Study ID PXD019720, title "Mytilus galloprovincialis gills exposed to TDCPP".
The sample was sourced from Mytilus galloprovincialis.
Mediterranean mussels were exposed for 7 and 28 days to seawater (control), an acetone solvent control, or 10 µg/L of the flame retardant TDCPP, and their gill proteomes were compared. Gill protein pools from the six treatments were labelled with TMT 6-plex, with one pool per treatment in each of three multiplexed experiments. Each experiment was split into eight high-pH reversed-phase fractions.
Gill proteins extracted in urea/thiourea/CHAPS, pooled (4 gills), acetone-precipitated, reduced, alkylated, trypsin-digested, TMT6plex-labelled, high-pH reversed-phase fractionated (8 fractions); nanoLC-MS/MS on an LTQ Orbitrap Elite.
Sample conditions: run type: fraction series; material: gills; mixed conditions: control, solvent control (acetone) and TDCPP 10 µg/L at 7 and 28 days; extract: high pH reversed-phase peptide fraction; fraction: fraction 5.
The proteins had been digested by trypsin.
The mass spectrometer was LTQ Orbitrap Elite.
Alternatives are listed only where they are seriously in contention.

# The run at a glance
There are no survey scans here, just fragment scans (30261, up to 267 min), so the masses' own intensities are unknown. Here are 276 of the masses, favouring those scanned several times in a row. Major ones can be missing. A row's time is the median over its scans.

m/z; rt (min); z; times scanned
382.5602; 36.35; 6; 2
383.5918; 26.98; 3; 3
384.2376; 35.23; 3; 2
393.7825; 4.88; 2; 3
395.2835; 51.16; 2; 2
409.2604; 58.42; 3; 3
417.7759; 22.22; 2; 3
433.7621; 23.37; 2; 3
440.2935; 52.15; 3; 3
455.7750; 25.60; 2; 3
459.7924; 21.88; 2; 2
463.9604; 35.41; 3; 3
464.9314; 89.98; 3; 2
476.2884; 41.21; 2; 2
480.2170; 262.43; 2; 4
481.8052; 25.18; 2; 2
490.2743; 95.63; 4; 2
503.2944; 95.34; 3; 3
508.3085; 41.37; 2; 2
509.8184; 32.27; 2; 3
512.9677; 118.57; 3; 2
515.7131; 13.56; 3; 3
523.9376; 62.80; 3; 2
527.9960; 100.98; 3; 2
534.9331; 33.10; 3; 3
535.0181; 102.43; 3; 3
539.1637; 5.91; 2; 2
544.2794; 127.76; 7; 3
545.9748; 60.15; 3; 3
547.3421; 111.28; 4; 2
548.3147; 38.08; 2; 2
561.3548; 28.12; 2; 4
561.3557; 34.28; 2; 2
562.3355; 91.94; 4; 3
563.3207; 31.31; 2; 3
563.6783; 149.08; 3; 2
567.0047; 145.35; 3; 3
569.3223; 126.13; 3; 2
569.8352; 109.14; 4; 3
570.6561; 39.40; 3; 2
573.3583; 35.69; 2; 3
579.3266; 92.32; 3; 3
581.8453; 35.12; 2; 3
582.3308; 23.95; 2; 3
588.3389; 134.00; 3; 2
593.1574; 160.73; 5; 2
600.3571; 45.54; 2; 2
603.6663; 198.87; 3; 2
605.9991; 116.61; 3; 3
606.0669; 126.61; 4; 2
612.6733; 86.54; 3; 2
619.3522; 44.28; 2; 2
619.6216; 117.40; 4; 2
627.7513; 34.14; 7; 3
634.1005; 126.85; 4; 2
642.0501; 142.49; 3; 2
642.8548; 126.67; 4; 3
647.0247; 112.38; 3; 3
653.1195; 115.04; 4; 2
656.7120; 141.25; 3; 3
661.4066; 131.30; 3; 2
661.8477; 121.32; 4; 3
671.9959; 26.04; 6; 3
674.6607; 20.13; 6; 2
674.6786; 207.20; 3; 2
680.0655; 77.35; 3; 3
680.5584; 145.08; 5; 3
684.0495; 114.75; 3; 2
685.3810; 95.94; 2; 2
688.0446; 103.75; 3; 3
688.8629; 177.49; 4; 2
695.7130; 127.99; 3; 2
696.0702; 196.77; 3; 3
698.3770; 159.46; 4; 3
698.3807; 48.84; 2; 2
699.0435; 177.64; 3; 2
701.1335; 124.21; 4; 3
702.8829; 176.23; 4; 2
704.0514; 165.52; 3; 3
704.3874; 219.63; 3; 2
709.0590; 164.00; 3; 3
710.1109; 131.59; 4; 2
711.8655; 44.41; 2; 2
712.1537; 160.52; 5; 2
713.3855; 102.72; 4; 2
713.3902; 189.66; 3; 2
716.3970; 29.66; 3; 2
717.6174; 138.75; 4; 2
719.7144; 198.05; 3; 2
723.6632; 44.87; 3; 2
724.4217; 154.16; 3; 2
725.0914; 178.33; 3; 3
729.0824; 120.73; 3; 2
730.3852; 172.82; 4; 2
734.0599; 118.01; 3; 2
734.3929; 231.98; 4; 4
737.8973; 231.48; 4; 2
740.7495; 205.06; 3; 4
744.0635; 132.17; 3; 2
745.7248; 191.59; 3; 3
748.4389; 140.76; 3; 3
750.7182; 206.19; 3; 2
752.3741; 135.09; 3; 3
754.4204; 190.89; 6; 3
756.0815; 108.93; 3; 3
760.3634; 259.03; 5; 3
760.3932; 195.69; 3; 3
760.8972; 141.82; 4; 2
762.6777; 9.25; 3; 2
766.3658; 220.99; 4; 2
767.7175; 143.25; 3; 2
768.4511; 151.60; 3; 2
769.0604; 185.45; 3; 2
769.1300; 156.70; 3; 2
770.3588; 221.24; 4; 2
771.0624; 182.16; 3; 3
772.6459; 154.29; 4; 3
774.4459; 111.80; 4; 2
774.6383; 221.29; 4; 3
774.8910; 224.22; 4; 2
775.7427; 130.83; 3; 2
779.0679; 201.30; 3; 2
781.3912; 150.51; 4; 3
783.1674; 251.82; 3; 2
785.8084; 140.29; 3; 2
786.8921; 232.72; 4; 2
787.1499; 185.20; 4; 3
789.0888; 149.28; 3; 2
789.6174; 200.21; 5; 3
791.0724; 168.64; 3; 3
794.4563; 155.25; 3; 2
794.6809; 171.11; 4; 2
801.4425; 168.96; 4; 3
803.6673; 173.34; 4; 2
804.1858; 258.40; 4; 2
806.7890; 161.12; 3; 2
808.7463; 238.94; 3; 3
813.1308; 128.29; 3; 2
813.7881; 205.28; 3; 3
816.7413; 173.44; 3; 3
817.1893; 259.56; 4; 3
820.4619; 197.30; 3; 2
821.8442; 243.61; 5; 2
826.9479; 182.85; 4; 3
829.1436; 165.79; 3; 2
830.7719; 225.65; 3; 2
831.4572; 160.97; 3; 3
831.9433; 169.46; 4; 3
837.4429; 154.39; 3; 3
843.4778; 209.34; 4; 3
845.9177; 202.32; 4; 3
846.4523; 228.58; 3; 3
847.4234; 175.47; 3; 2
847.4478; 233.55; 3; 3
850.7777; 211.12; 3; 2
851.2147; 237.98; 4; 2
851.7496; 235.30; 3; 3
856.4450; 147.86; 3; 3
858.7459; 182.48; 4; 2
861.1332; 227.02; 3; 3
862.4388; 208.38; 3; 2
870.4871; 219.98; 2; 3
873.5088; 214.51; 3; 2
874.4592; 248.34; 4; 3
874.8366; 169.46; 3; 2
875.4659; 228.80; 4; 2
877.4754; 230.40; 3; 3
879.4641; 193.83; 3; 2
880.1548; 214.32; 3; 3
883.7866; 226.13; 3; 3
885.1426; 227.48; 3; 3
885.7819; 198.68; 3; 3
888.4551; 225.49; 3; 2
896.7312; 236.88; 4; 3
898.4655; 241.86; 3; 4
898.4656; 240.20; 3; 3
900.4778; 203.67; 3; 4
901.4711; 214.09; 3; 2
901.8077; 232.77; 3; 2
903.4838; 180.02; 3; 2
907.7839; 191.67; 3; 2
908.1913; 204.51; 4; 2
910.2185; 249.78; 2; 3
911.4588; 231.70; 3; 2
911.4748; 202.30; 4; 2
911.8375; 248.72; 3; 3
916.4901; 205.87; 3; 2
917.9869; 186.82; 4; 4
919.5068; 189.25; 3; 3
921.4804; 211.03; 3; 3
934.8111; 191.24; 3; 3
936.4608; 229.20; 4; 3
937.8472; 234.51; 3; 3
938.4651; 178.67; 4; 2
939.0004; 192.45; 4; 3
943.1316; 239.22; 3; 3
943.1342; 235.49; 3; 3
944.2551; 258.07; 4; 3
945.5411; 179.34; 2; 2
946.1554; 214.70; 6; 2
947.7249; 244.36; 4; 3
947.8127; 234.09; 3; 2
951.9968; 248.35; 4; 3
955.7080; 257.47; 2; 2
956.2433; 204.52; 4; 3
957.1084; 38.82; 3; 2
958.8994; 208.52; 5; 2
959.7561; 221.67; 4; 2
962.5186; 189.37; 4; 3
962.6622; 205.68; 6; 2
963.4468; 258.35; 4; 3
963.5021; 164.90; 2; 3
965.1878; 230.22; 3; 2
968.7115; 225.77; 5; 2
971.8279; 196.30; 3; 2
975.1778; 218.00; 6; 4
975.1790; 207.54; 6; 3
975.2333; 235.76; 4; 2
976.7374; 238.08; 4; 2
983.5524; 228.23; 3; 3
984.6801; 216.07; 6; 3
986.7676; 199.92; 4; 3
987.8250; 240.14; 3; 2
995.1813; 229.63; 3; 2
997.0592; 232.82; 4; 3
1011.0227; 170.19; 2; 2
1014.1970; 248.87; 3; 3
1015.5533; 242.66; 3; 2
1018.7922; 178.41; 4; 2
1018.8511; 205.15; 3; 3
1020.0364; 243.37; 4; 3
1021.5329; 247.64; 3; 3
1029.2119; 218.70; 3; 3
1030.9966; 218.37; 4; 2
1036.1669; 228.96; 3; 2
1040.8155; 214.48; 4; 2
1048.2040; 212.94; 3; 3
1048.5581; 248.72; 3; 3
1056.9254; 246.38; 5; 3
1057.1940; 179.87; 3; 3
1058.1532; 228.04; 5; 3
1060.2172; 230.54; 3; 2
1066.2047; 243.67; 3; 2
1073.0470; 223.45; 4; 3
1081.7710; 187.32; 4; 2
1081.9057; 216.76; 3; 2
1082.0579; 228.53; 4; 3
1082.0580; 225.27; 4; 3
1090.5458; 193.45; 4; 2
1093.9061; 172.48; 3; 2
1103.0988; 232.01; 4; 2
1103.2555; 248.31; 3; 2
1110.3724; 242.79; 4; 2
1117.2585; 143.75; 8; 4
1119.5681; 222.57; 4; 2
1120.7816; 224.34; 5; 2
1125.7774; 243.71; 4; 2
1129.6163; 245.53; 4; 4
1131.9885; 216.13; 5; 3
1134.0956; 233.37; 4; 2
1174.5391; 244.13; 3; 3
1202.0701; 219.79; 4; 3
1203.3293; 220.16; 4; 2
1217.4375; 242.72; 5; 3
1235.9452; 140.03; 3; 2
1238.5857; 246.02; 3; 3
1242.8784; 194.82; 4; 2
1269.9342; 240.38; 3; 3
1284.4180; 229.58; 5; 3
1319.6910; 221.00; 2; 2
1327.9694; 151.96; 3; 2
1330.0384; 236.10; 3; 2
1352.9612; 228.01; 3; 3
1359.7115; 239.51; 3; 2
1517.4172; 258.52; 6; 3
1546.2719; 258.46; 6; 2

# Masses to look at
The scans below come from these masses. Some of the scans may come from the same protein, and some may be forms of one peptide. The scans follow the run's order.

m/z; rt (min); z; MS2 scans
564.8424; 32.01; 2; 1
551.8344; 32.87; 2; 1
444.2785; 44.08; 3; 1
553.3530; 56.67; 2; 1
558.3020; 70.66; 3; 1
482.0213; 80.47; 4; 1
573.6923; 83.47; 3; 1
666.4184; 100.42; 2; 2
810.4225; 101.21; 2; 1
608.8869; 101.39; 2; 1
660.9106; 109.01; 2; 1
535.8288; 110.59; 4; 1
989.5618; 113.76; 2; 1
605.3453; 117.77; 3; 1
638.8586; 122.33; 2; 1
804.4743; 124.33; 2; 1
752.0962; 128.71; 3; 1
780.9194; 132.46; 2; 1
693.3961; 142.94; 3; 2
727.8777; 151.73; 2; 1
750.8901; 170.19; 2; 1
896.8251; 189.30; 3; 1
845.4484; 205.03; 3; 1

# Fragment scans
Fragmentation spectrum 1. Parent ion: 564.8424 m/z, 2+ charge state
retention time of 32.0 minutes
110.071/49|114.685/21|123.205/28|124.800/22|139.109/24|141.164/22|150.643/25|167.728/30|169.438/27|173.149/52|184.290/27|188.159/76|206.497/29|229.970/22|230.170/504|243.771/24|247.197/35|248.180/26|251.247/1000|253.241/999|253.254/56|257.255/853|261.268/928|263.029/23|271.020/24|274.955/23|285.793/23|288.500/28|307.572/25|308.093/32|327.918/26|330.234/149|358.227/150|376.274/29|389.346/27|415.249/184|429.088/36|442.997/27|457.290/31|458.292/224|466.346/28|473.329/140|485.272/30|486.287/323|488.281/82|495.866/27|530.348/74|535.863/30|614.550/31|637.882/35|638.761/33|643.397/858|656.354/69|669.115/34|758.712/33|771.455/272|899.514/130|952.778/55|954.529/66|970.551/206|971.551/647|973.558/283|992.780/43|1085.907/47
Sequence: [TMT6plex]-QGAP[Oxidation]GPK[TMT6plex]
ID confidence: 90%
Alternative assignments: nothing close
Protein: Collagen, type IV, alpha (MGAL_10B056450, A0A8B6EZ83)
Labelled peaks: 230.170: tag ion | 330.234: a1 | 358.227: b1 | 376.274: y1 | 415.249: b2 | 458.292: a3 | 473.329: y2 | 486.287: b3 | 530.348: y3 | 643.397: y4 | 656.354: b5 | 771.455: y6

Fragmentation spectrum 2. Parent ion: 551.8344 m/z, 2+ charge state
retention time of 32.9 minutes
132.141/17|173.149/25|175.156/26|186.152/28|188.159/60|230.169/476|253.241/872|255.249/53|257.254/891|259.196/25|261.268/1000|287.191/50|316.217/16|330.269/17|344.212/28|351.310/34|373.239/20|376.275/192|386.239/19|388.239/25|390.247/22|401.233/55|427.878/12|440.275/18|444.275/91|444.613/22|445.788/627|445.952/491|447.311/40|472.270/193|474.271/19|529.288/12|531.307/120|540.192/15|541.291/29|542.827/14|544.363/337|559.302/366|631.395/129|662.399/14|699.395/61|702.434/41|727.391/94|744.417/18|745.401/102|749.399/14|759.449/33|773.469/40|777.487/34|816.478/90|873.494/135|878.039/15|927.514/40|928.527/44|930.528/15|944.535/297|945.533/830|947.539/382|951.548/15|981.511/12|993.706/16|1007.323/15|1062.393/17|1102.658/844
Sequence: [TMT6plex]-GGGASPAK[TMT6plex]
ID confidence: 99%
Alternative assignments: nothing close
Protein: High mobility group protein B1 (MGAL_10B077304, A0A8B6H1K1)
Labelled peaks: 230.169: tag ion | 259.196: a1 | 287.191: b1 | 316.217: a2 | 344.212: b2 | 373.239: a3 | 376.275: y1 | 401.233: b3 | 444.275: a4 | 447.311: y2 | 472.270: b4 | 531.307: a5 | 541.291: b5-H2O | 542.827: precursor-H2O++ | 544.363: y3 | 559.302: b5 | 631.395: y4 | 699.395: a7 | 702.434: y5 | 727.391: b7 | 759.449: y6 | 816.478: y7 | 1102.658: precursor

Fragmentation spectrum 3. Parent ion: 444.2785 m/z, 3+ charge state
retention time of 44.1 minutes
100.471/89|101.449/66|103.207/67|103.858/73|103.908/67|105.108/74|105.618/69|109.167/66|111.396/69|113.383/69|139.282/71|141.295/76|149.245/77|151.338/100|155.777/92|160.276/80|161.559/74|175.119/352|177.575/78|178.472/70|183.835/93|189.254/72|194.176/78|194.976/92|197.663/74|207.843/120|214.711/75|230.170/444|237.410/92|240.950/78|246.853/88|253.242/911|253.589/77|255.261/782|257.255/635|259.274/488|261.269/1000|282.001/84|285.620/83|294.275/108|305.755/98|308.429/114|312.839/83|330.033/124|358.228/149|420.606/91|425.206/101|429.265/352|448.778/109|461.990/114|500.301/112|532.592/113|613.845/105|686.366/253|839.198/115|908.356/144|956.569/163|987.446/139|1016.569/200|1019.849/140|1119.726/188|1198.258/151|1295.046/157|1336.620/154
Sequence: [TMT6plex]-QAAADK[TMT6plex]IR
ID confidence: 90%
Alternative assignments: nothing close
Protein: High mobility group protein B1 (MGAL_10B077304, A0A8B6H1K1)
Labelled peaks: 175.119: y1 | 230.170: tag ion | 358.228: b1 | 429.265: b2 | 500.301: b3 | 686.366: b5 | 956.569: y7-NH3

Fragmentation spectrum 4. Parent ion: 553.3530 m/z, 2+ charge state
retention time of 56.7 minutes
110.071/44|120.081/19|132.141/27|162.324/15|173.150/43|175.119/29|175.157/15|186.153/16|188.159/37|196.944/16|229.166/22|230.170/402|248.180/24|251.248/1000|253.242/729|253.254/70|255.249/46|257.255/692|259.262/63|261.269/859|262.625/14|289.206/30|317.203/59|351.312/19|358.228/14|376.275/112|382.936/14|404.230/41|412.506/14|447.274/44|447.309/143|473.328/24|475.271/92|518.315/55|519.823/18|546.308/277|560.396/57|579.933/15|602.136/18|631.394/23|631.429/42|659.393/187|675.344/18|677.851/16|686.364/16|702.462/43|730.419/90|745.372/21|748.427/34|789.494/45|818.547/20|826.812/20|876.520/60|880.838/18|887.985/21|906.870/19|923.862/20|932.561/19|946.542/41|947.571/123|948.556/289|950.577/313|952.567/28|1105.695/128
Sequence: [TMT6plex]-SSAAIAK[TMT6plex]
ID confidence: 99%
Alternative assignments: nothing close
Protein: a variant or close relative of Dynein heavy chain, axonemal (MGAL_10B085379, A0A8B6GIW3)
Labelled peaks: 230.170: tag ion | 289.206: a1 | 317.203: b1 | 376.275: y1 | 404.230: b2 | 447.274: a3 | 447.309: y2 | 475.271: b3 | 518.315: a4 | 546.308: b4 | 560.396: y3 | 631.394: a5 | 631.429: y4 | 659.393: b5 | 702.462: y5 | 730.419: b6 | 789.494: y6 | 1105.695: precursor

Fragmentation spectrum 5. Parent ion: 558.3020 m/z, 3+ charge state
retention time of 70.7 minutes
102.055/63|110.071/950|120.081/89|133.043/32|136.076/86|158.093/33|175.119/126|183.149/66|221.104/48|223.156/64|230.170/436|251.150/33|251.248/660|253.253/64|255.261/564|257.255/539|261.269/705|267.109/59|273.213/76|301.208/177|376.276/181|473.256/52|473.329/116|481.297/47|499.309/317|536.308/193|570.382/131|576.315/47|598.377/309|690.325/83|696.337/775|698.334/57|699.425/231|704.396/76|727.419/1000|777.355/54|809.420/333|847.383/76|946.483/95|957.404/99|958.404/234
Sequence: [TMT6plex]-APTVEHIC[Carbamidomethyl]C[Carbamidomethyl]K[TMT6plex]
ID confidence: 99%
Alternative assignments: nothing close
Protein: Calcium binding protein 39 (MGAL_10B079328, A0A8B6E768)
Labelled peaks: 102.055: immonium E | 110.071: immonium H | 133.043: immonium C(cam) | 223.156: internal HI-CO | 230.170: tag ion | 251.150: internal HI | 267.109: internal EH | 273.213: a1 | 301.208: b1 | 376.276: y1 | 481.297: b3-H2O | 499.309: b3 | 536.308: y2 | 570.382: a4 | 598.377: b4 | 696.337: y3 | 699.425: a5 | 727.419: b5 | 809.420: y4 | 946.483: y5

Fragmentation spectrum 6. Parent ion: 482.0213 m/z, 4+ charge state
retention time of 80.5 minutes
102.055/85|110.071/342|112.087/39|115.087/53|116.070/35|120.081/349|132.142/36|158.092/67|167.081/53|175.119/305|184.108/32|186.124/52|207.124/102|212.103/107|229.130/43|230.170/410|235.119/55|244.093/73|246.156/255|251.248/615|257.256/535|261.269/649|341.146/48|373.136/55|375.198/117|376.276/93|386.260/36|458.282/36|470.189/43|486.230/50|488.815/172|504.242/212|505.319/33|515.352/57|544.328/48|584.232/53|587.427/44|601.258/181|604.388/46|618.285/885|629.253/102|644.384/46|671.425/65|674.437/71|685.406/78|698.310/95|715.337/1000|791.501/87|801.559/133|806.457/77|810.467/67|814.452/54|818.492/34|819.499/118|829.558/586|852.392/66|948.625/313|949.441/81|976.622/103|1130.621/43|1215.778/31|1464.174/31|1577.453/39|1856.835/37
Sequence: [TMT6plex]-K[TMT6plex]IEFPHPNEEAR
ID confidence: 99%
Alternative assignments: nothing close
Protein: 26S proteasome regulatory subunit T5 (MGAL_10B045249, A0A8B6BI87)
Labelled peaks: 102.055: immonium E | 110.071: immonium H | 112.087: immonium R-NH3 | 120.081: immonium F | 158.092: y1-NH3 | 175.119: y1 | 184.108: internal PN-CO | 207.124: internal PH-CO | 212.103: internal PN | 229.130: y2-NH3 | 230.170: tag ion | 235.119: internal PH | 244.093: internal NE | 246.156: y2 | 341.146: internal PNE | 373.136: internal NEE | 375.198: y3 | 470.189: internal PNEE | 486.230: y4-H2O | 488.815: b4++ | 504.242: y4 | 587.427: b1 | 601.258: y5-NH3 | 618.285: y5 | 698.310: y6-NH3 | 715.337: y6 | 801.559: a3 | 829.558: b3 | 852.392: y7 | 948.625: a4 | 949.441: y8 | 976.622: b4

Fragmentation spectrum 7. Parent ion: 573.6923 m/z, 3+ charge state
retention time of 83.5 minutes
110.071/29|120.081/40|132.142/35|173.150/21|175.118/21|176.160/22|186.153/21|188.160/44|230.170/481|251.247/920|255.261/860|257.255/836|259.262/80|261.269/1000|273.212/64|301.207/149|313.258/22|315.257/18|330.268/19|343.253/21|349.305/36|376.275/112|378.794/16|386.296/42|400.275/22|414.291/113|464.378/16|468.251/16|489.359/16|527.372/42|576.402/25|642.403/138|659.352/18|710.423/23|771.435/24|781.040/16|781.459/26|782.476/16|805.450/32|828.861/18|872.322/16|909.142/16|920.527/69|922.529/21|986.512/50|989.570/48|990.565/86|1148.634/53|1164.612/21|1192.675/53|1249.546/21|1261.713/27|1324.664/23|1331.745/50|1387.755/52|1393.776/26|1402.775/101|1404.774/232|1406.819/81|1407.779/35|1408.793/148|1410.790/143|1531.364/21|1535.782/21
Sequence: [TMT6plex]-AILDENTK[TMT6plex]K[TMT6plex]
ID confidence: 80%
Alternative assignments: nothing close
Protein: RRM domain-containing protein (MGAL_10B046523, A0A8B6ELI7), if the peptide is right
Labelled peaks: 230.170: tag ion | 273.212: a1 | 301.207: b1 | 376.275: y1 | 386.296: a2 | 414.291: b2 | 527.372: b3 | 642.403: b4 | 771.435: b5 | 1192.675: y6

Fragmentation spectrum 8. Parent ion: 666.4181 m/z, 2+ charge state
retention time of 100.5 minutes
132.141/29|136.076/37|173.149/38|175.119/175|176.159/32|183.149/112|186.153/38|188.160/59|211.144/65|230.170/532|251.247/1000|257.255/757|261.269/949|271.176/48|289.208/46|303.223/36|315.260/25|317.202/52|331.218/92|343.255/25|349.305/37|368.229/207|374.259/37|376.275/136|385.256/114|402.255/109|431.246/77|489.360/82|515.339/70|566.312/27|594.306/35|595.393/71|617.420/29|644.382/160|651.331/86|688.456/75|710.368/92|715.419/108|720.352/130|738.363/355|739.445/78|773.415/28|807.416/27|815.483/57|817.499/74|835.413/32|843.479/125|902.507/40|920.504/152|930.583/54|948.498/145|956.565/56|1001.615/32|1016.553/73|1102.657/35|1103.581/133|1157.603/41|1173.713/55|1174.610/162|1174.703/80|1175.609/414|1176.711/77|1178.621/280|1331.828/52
Sequence: [TMT6plex]-TALEAQLK[TMT6plex]
ID confidence: 99%
Alternative assignments: nothing close
Protein: Dynein heavy chain, axonemal (MGAL_10B085379, A0A8B6GIW3)
Labelled peaks: 230.170: tag ion | 303.223: a1 | 331.218: b1 | 374.259: a2 | 376.275: y1 | 402.255: b2 | 489.360: y2 | 515.339: b3 | 617.420: y3 | 644.382: b4 | 688.456: y4 | 715.419: b5 | 815.483: a6 | 817.499: y5 | 843.479: b6 | 930.583: y6 | 956.565: b7 | 1001.615: y7 | 1331.828: precursor
Likely interfering peptide: [TMT6plex]-SNYGSPIPLR (2+), giving 175.119: y1 | 385.256: y3 | 431.246: b2 | 594.306: b3 | 595.393: y5 | 651.331: b4 | 738.363: b5 | 739.445: y7 | 835.413: b6 | 902.507: y8 | 948.498: b7 | 1016.553: y9

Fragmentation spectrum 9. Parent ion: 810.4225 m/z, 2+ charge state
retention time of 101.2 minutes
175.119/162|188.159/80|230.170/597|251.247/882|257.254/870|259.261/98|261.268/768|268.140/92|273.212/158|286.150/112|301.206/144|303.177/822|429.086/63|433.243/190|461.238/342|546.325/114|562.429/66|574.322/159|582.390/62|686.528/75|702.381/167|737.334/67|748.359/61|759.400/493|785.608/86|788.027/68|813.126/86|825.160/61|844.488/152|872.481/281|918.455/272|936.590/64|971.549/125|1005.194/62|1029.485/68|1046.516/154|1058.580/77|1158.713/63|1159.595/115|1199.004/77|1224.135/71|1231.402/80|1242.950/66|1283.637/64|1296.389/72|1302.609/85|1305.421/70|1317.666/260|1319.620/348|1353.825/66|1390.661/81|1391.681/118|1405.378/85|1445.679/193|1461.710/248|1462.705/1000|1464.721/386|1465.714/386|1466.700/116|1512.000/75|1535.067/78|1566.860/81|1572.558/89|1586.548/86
Sequence: [TMT6plex]-AC[Carbamidomethyl]IQGLVSSGDQR
ID confidence: 99%
Alternative assignments: nothing close
Protein: TNF receptor-associated factor 2 (MGAL_10B080022, A0A8B6E7Q3)
Labelled peaks: 175.119: y1 | 230.170: tag ion | 273.212: a1 | 286.150: y2-NH3 | 301.206: b1 | 303.177: y2 | 433.243: a2 | 461.238: b2 | 546.325: a3 | 574.322: b3 | 702.381: b4 | 748.359: y7 | 759.400: b5 | 844.488: a6 | 872.481: b6 | 918.455: y9 | 971.549: b7 | 1029.485: y10-NH3 | 1046.516: y10 | 1058.580: b8 | 1159.595: y11 | 1302.609: y12-NH3 | 1317.666: b11 | 1319.620: y12

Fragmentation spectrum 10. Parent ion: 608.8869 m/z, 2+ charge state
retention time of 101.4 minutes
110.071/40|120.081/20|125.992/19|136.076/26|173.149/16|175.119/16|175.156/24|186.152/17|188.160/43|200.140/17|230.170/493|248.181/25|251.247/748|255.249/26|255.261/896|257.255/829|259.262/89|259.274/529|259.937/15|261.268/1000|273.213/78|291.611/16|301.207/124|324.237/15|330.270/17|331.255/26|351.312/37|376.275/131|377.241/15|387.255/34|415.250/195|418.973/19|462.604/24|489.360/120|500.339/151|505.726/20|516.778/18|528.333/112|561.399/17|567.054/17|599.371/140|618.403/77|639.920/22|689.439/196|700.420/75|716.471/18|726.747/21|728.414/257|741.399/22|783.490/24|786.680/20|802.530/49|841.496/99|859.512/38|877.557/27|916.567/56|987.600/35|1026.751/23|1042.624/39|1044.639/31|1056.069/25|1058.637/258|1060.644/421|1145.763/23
Sequence: [TMT6plex]-ANIAELK[TMT6plex]
ID confidence: 85%
Alternative assignments: [TMT6plex]-ANLAEIK[TMT6plex] 15%
The I/L forms fit the peaks equally well.
Protein: Uncharacterized protein (MGAL_10B091645, A0A8B6GPV5)
Labelled peaks for the first candidate: 230.170: tag ion | 273.213: a1 | 301.207: b1 | 376.275: y1 | 387.255: a2 | 415.250: b2 | 489.360: y2 | 500.339: a3 | 528.333: b3 | 599.371: b4 | 618.403: y3 | 689.439: y4 | 700.420: a5 | 728.414: b5 | 802.530: y5 | 841.496: b6 | 916.567: y6

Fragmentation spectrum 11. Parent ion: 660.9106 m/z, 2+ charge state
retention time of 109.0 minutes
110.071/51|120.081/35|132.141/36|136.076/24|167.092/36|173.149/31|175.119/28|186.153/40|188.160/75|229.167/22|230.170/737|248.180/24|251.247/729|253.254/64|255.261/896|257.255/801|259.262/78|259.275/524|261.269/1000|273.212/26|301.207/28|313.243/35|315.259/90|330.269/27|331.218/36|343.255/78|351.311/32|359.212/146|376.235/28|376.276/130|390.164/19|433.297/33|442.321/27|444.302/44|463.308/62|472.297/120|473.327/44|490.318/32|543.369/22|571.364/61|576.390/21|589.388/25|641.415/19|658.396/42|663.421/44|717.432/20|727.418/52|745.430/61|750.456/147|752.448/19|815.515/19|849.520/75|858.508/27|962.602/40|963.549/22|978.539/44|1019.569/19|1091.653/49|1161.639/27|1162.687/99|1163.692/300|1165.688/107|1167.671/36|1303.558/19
Sequence: [TMT6plex]-ELVSSLSK[TMT6plex]
ID confidence: 90%
Alternative assignments: nothing close
Protein: Phosphoserine phosphatase (MGAL_10B020987, A0A8B6DAW5)
Labelled peaks: 230.170: tag ion | 331.218: a1 | 359.212: b1 | 376.276: y1 | 444.302: a2 | 463.308: y2 | 472.297: b2 | 543.369: a3 | 571.364: b3 | 576.390: y3 | 658.396: b4 | 663.421: y4 | 717.432: a5 | 727.418: b5-H2O | 745.430: b5 | 750.456: y5 | 849.520: y6 | 858.508: b6 | 962.602: y7

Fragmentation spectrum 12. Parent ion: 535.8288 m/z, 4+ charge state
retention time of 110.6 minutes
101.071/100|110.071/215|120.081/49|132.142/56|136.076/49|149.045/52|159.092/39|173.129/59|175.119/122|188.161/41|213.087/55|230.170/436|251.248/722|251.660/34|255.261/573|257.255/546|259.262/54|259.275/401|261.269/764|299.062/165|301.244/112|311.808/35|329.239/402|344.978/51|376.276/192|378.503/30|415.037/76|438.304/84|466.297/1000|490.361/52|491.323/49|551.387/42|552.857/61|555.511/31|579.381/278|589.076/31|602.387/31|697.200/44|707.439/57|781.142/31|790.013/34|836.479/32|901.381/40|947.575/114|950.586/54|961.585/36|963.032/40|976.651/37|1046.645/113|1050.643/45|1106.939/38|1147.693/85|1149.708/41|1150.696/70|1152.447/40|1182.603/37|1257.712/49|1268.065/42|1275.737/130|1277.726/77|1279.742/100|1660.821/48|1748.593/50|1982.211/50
Sequence: [TMT6plex]-VHLQETVEELK[TMT6plex]K[TMT6plex]
ID confidence: 99%
Alternative assignments: nothing close
Protein: Calcium/calmodulin-dependent serine protein kinase (MGAL_10B077845, A0A8B6FGE1)
Labelled peaks: 101.071: immonium Q | 110.071: immonium H | 230.170: tag ion | 301.244: a1 | 329.239: b1 | 376.276: y1 | 438.304: a2 | 466.297: b2 | 551.387: a3 | 552.857: y5++ | 579.381: b3 | 602.387: y6++ | 707.439: b4 | 836.479: b5

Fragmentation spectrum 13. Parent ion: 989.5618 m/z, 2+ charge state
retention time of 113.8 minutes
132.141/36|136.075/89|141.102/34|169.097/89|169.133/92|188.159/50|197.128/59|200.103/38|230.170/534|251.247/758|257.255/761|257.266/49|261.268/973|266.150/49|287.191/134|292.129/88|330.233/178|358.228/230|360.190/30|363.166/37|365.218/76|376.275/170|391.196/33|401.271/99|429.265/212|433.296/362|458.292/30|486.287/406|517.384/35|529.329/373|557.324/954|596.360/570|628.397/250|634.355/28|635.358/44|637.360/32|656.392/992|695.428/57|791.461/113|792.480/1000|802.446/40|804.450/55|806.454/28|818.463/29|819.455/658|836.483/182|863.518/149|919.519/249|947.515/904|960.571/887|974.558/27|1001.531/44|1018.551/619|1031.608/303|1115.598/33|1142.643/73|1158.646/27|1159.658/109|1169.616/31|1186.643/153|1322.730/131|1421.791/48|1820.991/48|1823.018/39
Sequence: [TMT6plex]-GAAGAVYQAPAPVYGK[TMT6plex]
ID confidence: 99%
Alternative assignments: nothing close
Protein: Collagen, type IV, alpha (MGAL_10B056450, A0A8B6EZ83)
Labelled peaks: 136.075: immonium Y | 141.102: internal AP-CO | 169.097: internal AP | 169.133: internal PV-CO | 197.128: internal PV | 200.103: internal QA | 230.170: tag ion | 266.150: internal PAP | 287.191: b1 | 292.129: internal YQ | 330.233: a2 | 358.228: b2 | 360.190: internal PVY | 363.166: internal YQA | 365.218: internal PAPV | 376.275: y1 | 391.196: internal VYQ | 401.271: a3 | 429.265: b3 | 433.296: y2 | 458.292: a4 | 486.287: b4 | 529.329: a5 | 557.324: b5 | 596.360: y3 | 628.397: a6 | 656.392: b6 | 695.428: y4 | 791.461: a7 | 792.480: y5 | 819.455: b7 | 863.518: y6 | 919.519: a8 | 947.515: b8 | 960.571: y7 | 1001.531: b9-NH3 | 1018.551: b9 | 1031.608: y8 | 1115.598: b10 | 1142.643: y9-NH3 | 1158.646: a11 | 1159.658: y9 | 1169.616: b11-NH3 | 1186.643: b11 | 1322.730: y10 | 1421.791: y11

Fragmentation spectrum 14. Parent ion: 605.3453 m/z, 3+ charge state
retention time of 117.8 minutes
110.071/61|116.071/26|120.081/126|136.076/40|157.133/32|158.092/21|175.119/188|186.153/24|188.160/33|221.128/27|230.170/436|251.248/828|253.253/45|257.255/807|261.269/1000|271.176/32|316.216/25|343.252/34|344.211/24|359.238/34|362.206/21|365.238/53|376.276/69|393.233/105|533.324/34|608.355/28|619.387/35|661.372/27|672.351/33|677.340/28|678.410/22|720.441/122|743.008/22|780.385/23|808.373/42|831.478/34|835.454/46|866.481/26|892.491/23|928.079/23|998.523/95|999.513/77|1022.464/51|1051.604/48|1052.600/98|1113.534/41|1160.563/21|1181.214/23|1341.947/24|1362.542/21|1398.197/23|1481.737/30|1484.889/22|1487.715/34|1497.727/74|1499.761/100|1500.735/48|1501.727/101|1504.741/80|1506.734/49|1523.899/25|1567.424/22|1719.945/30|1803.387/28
Sequence: [TMT6plex]-NK[TMT6plex]DYDTFIAIR
ID confidence: 90%
Alternative assignments: nothing close
Protein: Lectin, mannose-binding 2 (MGAL_10B082932, A0A8B6ECB0)
Labelled peaks: 120.081: immonium F | 136.076: immonium Y | 158.092: y1-NH3 | 175.119: y1 | 230.170: tag ion | 271.176: y2-NH3 | 316.216: a1 | 344.211: b1 | 359.238: y3 | 619.387: y5 | 720.441: y6 | 835.454: y7 | 998.523: y8 | 1113.534: y9

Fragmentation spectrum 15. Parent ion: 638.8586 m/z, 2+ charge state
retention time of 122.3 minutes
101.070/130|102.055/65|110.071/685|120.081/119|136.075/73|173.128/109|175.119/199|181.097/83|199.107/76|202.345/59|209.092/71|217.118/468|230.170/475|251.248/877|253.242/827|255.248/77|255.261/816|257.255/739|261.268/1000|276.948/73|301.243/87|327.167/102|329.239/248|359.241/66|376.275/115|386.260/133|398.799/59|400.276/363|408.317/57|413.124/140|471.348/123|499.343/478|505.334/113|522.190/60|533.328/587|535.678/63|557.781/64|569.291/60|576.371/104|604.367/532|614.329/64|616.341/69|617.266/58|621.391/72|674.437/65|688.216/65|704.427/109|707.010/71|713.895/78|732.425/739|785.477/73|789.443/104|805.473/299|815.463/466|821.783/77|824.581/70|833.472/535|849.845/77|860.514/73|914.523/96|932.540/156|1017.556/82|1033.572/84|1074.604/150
Sequence: [TMT6plex]-VGFAQTVQPT
ID confidence: 99%
Alternative assignments: nothing close
Protein: Cathepsin D (MGAL_10B023626, A0A8B6D4C8)
Labelled peaks: 101.070: immonium Q | 102.055: y1-H2O | 120.081: immonium F | 199.107: y2-H2O | 217.118: y2 | 230.170: tag ion | 301.243: a1 | 327.167: y3-H2O | 329.239: b1 | 386.260: b2 | 505.334: a3 | 533.328: b3 | 576.371: a4 | 604.367: b4 | 704.427: a5 | 732.425: b5 | 805.473: a6 | 815.463: b6-H2O | 833.472: b6 | 914.523: b7-H2O | 932.540: b7

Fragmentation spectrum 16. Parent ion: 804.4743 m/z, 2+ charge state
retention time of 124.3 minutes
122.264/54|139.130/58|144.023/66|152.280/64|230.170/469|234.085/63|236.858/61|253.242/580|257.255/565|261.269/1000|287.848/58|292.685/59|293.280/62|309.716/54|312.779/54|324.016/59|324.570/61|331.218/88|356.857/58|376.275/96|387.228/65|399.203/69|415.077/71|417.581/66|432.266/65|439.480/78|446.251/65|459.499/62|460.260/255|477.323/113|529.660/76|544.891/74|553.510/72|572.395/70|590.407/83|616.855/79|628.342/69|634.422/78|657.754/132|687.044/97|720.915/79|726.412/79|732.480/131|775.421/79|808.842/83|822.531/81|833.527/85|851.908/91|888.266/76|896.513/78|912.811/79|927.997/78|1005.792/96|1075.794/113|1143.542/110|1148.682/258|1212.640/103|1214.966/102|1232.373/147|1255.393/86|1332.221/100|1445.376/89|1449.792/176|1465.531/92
Sequence: [TMT6plex]-TEPAFTAAITK[TMT6plex]
ID confidence: 99%
Alternative assignments: nothing close
Protein: Caspase-3 (MGAL_10B084801, A0A8B6HAG3)
Labelled peaks: 230.170: tag ion | 331.218: b1 | 376.275: y1 | 432.266: a2 | 460.260: b2 | 477.323: y2 | 572.395: y3-H2O | 590.407: y3 | 732.480: y5 | 775.421: b5 | 833.527: y6 | 1148.682: y9

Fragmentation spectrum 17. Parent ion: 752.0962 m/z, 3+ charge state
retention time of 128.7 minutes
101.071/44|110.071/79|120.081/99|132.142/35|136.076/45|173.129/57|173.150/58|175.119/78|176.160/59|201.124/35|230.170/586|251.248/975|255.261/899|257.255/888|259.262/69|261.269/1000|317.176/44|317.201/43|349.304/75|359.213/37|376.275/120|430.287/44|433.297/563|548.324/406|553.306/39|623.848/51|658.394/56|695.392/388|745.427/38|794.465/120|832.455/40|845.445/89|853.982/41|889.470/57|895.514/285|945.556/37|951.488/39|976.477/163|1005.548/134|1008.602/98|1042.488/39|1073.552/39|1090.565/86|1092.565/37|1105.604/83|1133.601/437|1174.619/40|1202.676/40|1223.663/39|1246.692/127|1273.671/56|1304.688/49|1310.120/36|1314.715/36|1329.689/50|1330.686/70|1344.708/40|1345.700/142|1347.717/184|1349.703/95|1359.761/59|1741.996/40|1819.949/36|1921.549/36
Sequence: [TMT6plex]-EK[TMT6plex]C[Carbamidomethyl]EQIITVFN[Deamidated]GK[TMT6plex]
ID confidence: 99%
Alternative assignments: nothing close
Protein: RRM domain-containing protein (MGAL_10B046523, A0A8B6ELI7)
Labelled peaks: 101.071: immonium Q | 120.081: immonium F | 230.170: tag ion | 359.213: b1 | 376.275: y1 | 433.297: y2 | 548.324: y3 | 623.848: b6++ | 695.392: y4 | 794.465: y5 | 853.982: b10++ | 895.514: y6 | 1005.548: b4 | 1008.602: y7 | 1105.604: a5 | 1133.601: b5 | 1246.692: b6 | 1359.761: b7

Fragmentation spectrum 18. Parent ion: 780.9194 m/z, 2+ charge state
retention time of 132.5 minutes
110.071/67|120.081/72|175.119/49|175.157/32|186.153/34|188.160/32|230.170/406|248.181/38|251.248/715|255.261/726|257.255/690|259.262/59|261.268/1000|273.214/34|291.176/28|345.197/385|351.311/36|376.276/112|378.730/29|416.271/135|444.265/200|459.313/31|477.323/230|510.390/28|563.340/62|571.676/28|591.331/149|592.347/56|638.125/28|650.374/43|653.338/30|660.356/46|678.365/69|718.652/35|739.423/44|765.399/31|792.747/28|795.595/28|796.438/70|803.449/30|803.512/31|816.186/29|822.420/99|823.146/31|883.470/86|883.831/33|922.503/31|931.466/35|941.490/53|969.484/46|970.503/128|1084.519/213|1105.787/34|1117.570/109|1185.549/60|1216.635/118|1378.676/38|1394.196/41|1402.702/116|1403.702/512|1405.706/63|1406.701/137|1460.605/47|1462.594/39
Sequence: [TMT6plex]-DVFSSGFDTK[TMT6plex]
ID confidence: 99%
Alternative assignments: nothing close
Protein: TNF receptor-associated factor 2 (MGAL_10B080022, A0A8B6E7Q3)
Labelled peaks: 120.081: immonium F | 230.170: tag ion | 345.197: b1 | 376.276: y1 | 416.271: a2 | 444.265: b2 | 459.313: y2-H2O | 477.323: y2 | 563.340: a3 | 591.331: b3 | 592.347: y3 | 650.374: a4 | 660.356: b4-H2O | 678.365: b4 | 739.423: y4 | 765.399: b5 | 796.438: y5 | 822.420: b6 | 883.470: y6 | 941.490: a7 | 969.484: b7 | 970.503: y7 | 1084.519: b8 | 1117.570: y8 | 1185.549: b9 | 1216.635: y9

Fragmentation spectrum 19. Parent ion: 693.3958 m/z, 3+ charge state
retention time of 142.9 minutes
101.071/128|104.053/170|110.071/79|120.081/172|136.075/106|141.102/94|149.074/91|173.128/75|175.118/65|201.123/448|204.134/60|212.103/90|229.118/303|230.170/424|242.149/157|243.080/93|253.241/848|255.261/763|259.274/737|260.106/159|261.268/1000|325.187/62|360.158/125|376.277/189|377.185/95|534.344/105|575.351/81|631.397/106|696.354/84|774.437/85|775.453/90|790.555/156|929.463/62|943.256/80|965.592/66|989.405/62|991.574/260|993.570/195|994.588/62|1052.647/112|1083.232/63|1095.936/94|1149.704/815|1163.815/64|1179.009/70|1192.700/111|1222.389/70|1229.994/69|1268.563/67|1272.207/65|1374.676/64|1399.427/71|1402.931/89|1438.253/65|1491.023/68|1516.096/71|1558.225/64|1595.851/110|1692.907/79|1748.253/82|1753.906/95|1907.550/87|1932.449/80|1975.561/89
Sequence: DLMQLQTVPFDGK[TMT6plex]K[TMT6plex]
ID confidence: 85%
Alternative assignments: nothing close
Protein: Myosin heavy chain 6/7 (MGAL_10B051510, A0A8B6GIC2)
Labelled peaks: 101.071: immonium Q | 104.053: immonium M | 120.081: immonium F | 201.123: a2 | 229.118: b2 | 230.170: tag ion | 360.158: b3 | 376.277: y1 | 575.351: y6++ | 774.437: internal PFDGK[TMT6plex] | 790.555: y3 | 1052.647: y5 | 1149.704: y6

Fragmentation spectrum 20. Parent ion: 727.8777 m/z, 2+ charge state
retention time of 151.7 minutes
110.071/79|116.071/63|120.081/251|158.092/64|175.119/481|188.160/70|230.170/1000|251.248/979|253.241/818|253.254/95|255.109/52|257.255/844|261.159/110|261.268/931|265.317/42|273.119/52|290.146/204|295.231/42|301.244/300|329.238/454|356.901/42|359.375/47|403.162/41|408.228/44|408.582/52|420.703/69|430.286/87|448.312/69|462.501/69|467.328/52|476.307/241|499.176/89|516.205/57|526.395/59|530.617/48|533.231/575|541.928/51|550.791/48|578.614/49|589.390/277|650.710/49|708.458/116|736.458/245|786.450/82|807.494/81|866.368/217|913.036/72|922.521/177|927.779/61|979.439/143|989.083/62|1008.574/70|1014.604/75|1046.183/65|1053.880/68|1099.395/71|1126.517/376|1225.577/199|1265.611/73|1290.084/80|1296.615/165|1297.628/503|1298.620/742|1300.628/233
Sequence: [TMT6plex]-VFLFADNEDR
ID confidence: 99%
Alternative assignments: nothing close
Protein: Vacuolar protein sorting-associated protein VTA1 (MGAL_10B087172, A0A8B6E371)
Labelled peaks: 120.081: immonium F | 158.092: y1-NH3 | 175.119: y1 | 230.170: tag ion | 273.119: y2-NH3 | 290.146: y2 | 301.244: a1 | 329.238: b1 | 408.228: internal FLF | 448.312: a2 | 476.307: b2 | 516.205: y4-NH3 | 533.231: y4 | 589.390: b3 | 736.458: b4 | 807.494: b5 | 866.368: y7 | 922.521: b6 | 979.439: y8 | 1126.517: y9

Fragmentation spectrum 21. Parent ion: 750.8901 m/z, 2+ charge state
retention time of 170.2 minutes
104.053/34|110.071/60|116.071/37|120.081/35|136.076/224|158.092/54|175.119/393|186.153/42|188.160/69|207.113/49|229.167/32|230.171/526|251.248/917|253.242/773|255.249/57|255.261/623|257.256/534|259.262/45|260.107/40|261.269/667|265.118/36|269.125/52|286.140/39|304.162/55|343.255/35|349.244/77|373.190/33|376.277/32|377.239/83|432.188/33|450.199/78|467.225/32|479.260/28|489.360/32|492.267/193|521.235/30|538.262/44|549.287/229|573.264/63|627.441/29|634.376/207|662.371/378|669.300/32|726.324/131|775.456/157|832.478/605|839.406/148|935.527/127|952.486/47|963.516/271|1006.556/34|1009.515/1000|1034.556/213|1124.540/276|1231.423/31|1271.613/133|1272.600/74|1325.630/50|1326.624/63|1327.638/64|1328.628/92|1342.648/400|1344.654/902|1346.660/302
Sequence: [TMT6plex]-FDGILGMAYER
ID confidence: 99%
Alternative assignments: nothing close
Protein: Cathepsin D (MGAL_10B023626, A0A8B6D4C8)
Labelled peaks: 104.053: immonium M | 120.081: immonium F | 136.076: immonium Y | 158.092: y1-NH3 | 175.119: y1 | 230.171: tag ion | 260.107: internal GMA | 286.140: internal DGI | 304.162: y2 | 349.244: a1 | 373.190: internal LGMA | 377.239: b1 | 450.199: y3-NH3 | 467.225: y3 | 492.267: b2 | 521.235: y4-NH3 | 538.262: y4 | 549.287: b3 | 634.376: a4 | 662.371: b4 | 669.300: y5 | 726.324: y6 | 775.456: b5 | 832.478: b6 | 839.406: y7 | 935.527: a7 | 952.486: y8 | 963.516: b7 | 1006.556: a8 | 1009.515: y9 | 1034.556: b8 | 1124.540: y10

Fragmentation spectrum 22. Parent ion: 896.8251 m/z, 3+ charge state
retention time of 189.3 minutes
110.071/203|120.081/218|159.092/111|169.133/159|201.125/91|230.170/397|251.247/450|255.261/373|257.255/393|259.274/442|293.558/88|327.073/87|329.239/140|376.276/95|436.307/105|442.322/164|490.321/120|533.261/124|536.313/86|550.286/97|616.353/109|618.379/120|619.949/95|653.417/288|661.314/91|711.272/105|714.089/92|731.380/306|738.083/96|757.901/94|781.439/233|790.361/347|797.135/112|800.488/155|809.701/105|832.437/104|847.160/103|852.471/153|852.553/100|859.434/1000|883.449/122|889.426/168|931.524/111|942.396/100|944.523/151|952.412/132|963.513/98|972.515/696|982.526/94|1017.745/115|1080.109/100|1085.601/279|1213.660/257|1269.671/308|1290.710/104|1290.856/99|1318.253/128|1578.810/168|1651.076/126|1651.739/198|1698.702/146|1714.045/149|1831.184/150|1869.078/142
Sequence: [TMT6plex]-GSLEDQIIQANPVLEAYGNAK[TMT6plex]
ID confidence: 98%
Alternative assignments: nothing close
Protein: Myosin heavy chain 6/7 (MGAL_10B051510, A0A8B6GIC2)
Labelled peaks: 230.170: tag ion | 376.276: y1 | 616.353: b4 | 618.379: y4 | 731.380: b5 | 781.439: y5 | 852.471: y6 | 859.434: b6 | 944.523: a7 | 963.513: y7-H2O | 972.515: b7 | 1085.601: b8 | 1213.660: b9 | 1290.710: y10

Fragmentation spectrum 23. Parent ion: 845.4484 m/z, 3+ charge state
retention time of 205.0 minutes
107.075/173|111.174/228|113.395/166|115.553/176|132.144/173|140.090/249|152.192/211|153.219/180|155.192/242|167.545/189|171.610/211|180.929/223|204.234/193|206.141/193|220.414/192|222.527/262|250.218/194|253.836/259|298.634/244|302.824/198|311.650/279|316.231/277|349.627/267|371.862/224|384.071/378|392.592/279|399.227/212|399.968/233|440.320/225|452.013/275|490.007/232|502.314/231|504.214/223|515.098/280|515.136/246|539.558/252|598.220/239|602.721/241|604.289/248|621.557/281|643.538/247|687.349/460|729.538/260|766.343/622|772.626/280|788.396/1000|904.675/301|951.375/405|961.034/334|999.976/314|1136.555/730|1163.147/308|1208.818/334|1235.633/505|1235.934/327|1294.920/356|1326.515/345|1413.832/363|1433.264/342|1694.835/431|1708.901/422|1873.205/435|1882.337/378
Sequence: [TMT6plex]-GSTPDTPSLTIVSAVLGDAGQYR
ID confidence: 60%
Alternative assignments: nothing close
Protein: Uncharacterized protein (MGAL_10B091645, A0A8B6GPV5), if the peptide is right
Labelled peaks: 687.349: b5 | 766.343: y7 | 788.396: b6 | 1136.555: y11 | 1235.633: y12

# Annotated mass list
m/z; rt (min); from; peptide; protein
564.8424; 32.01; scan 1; [TMT6plex]-QGAP[Oxidation]GPK[TMT6plex]; Collagen, type IV, alpha (A0A8B6EZ83)
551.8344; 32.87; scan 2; [TMT6plex]-GGGASPAK[TMT6plex]; High mobility group protein B1 (A0A8B6H1K1)
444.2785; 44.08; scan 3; [TMT6plex]-QAAADK[TMT6plex]IR; High mobility group protein B1 (A0A8B6H1K1)
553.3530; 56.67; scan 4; [TMT6plex]-SSAAIAK[TMT6plex]; a variant or close relative of Dynein heavy chain, axonemal (A0A8B6GIW3)
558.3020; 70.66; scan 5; [TMT6plex]-APTVEHIC[Carbamidomethyl]C[Carbamidomethyl]K[TMT6plex]; Calcium binding protein 39 (A0A8B6E768)
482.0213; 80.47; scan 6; [TMT6plex]-K[TMT6plex]IEFPHPNEEAR; 26S proteasome regulatory subunit T5 (A0A8B6BI87)
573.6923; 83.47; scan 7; [TMT6plex]-AILDENTK[TMT6plex]K[TMT6plex] (uncertain); RRM domain-containing protein (A0A8B6ELI7), if the peptide is right
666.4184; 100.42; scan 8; [TMT6plex]-TALEAQLK[TMT6plex]; Dynein heavy chain, axonemal (A0A8B6GIW3)
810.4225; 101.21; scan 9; [TMT6plex]-AC[Carbamidomethyl]IQGLVSSGDQR; TNF receptor-associated factor 2 (A0A8B6E7Q3)
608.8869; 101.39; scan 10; [TMT6plex]-ANIAELK[TMT6plex]; Uncharacterized protein (A0A8B6GPV5)
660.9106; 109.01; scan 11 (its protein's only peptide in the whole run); [TMT6plex]-ELVSSLSK[TMT6plex]; Phosphoserine phosphatase (A0A8B6DAW5) (rests on one peptide)
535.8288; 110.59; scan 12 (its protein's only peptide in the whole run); [TMT6plex]-VHLQETVEELK[TMT6plex]K[TMT6plex]; Calcium/calmodulin-dependent serine protein kinase (A0A8B6FGE1) (rests on one peptide)
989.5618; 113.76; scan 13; [TMT6plex]-GAAGAVYQAPAPVYGK[TMT6plex]; Collagen, type IV, alpha (A0A8B6EZ83)
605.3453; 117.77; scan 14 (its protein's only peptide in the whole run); [TMT6plex]-NK[TMT6plex]DYDTFIAIR; Lectin, mannose-binding 2 (A0A8B6ECB0) (rests on one peptide)
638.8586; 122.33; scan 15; [TMT6plex]-VGFAQTVQPT; Cathepsin D (A0A8B6D4C8)
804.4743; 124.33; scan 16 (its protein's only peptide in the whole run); [TMT6plex]-TEPAFTAAITK[TMT6plex]; Caspase-3 (A0A8B6HAG3) (rests on one peptide)
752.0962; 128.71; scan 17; [TMT6plex]-EK[TMT6plex]C[Carbamidomethyl]EQIITVFN[Deamidated]GK[TMT6plex]; RRM domain-containing protein (A0A8B6ELI7)
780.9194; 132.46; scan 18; [TMT6plex]-DVFSSGFDTK[TMT6plex]; TNF receptor-associated factor 2 (A0A8B6E7Q3)
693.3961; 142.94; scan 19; DLMQLQTVPFDGK[TMT6plex]K[TMT6plex]; Myosin heavy chain 6/7 (A0A8B6GIC2)
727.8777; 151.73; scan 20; [TMT6plex]-VFLFADNEDR; Vacuolar protein sorting-associated protein VTA1 (A0A8B6E371)
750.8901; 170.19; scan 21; [TMT6plex]-FDGILGMAYER; Cathepsin D (A0A8B6D4C8)
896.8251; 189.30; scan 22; [TMT6plex]-GSLEDQIIQANPVLEAYGNAK[TMT6plex]; Myosin heavy chain 6/7 (A0A8B6GIC2)
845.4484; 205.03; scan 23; [TMT6plex]-GSTPDTPSLTIVSAVLGDAGQYR (uncertain); Uncharacterized protein (A0A8B6GPV5), if the peptide is right

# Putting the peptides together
- Scans 1 and 13: 2 peptides of Collagen, type IV, alpha (MGAL_10B056450, A0A8B6EZ83). These scans cover residues 89-95 and 264-279 of its 292 residues.
- Scans 2 and 3: 2 peptides of High mobility group protein B1 (MGAL_10B077304, A0A8B6H1K1). These scans cover residues 147-154 and 164-171 of its 205 residues.
- Scans 4 and 8: 2 peptides of Dynein heavy chain, axonemal (MGAL_10B085379, A0A8B6GIW3) or of its close relatives.
- Scans 9 and 18: 2 peptides of TNF receptor-associated factor 2 (MGAL_10B080022, A0A8B6E7Q3). These scans cover residues 8-17 and 42-54 of its 560 residues.
- Scans 15 and 21: 2 peptides of Cathepsin D (MGAL_10B023626, A0A8B6D4C8). These scans cover residues 174-184 and 384-393 of its 399 residues.
- Scans 19 and 22: 2 peptides of Myosin heavy chain 6/7 (MGAL_10B051510, A0A8B6GIC2). These scans cover residues 20-33 and 219-239 of its 1743 residues.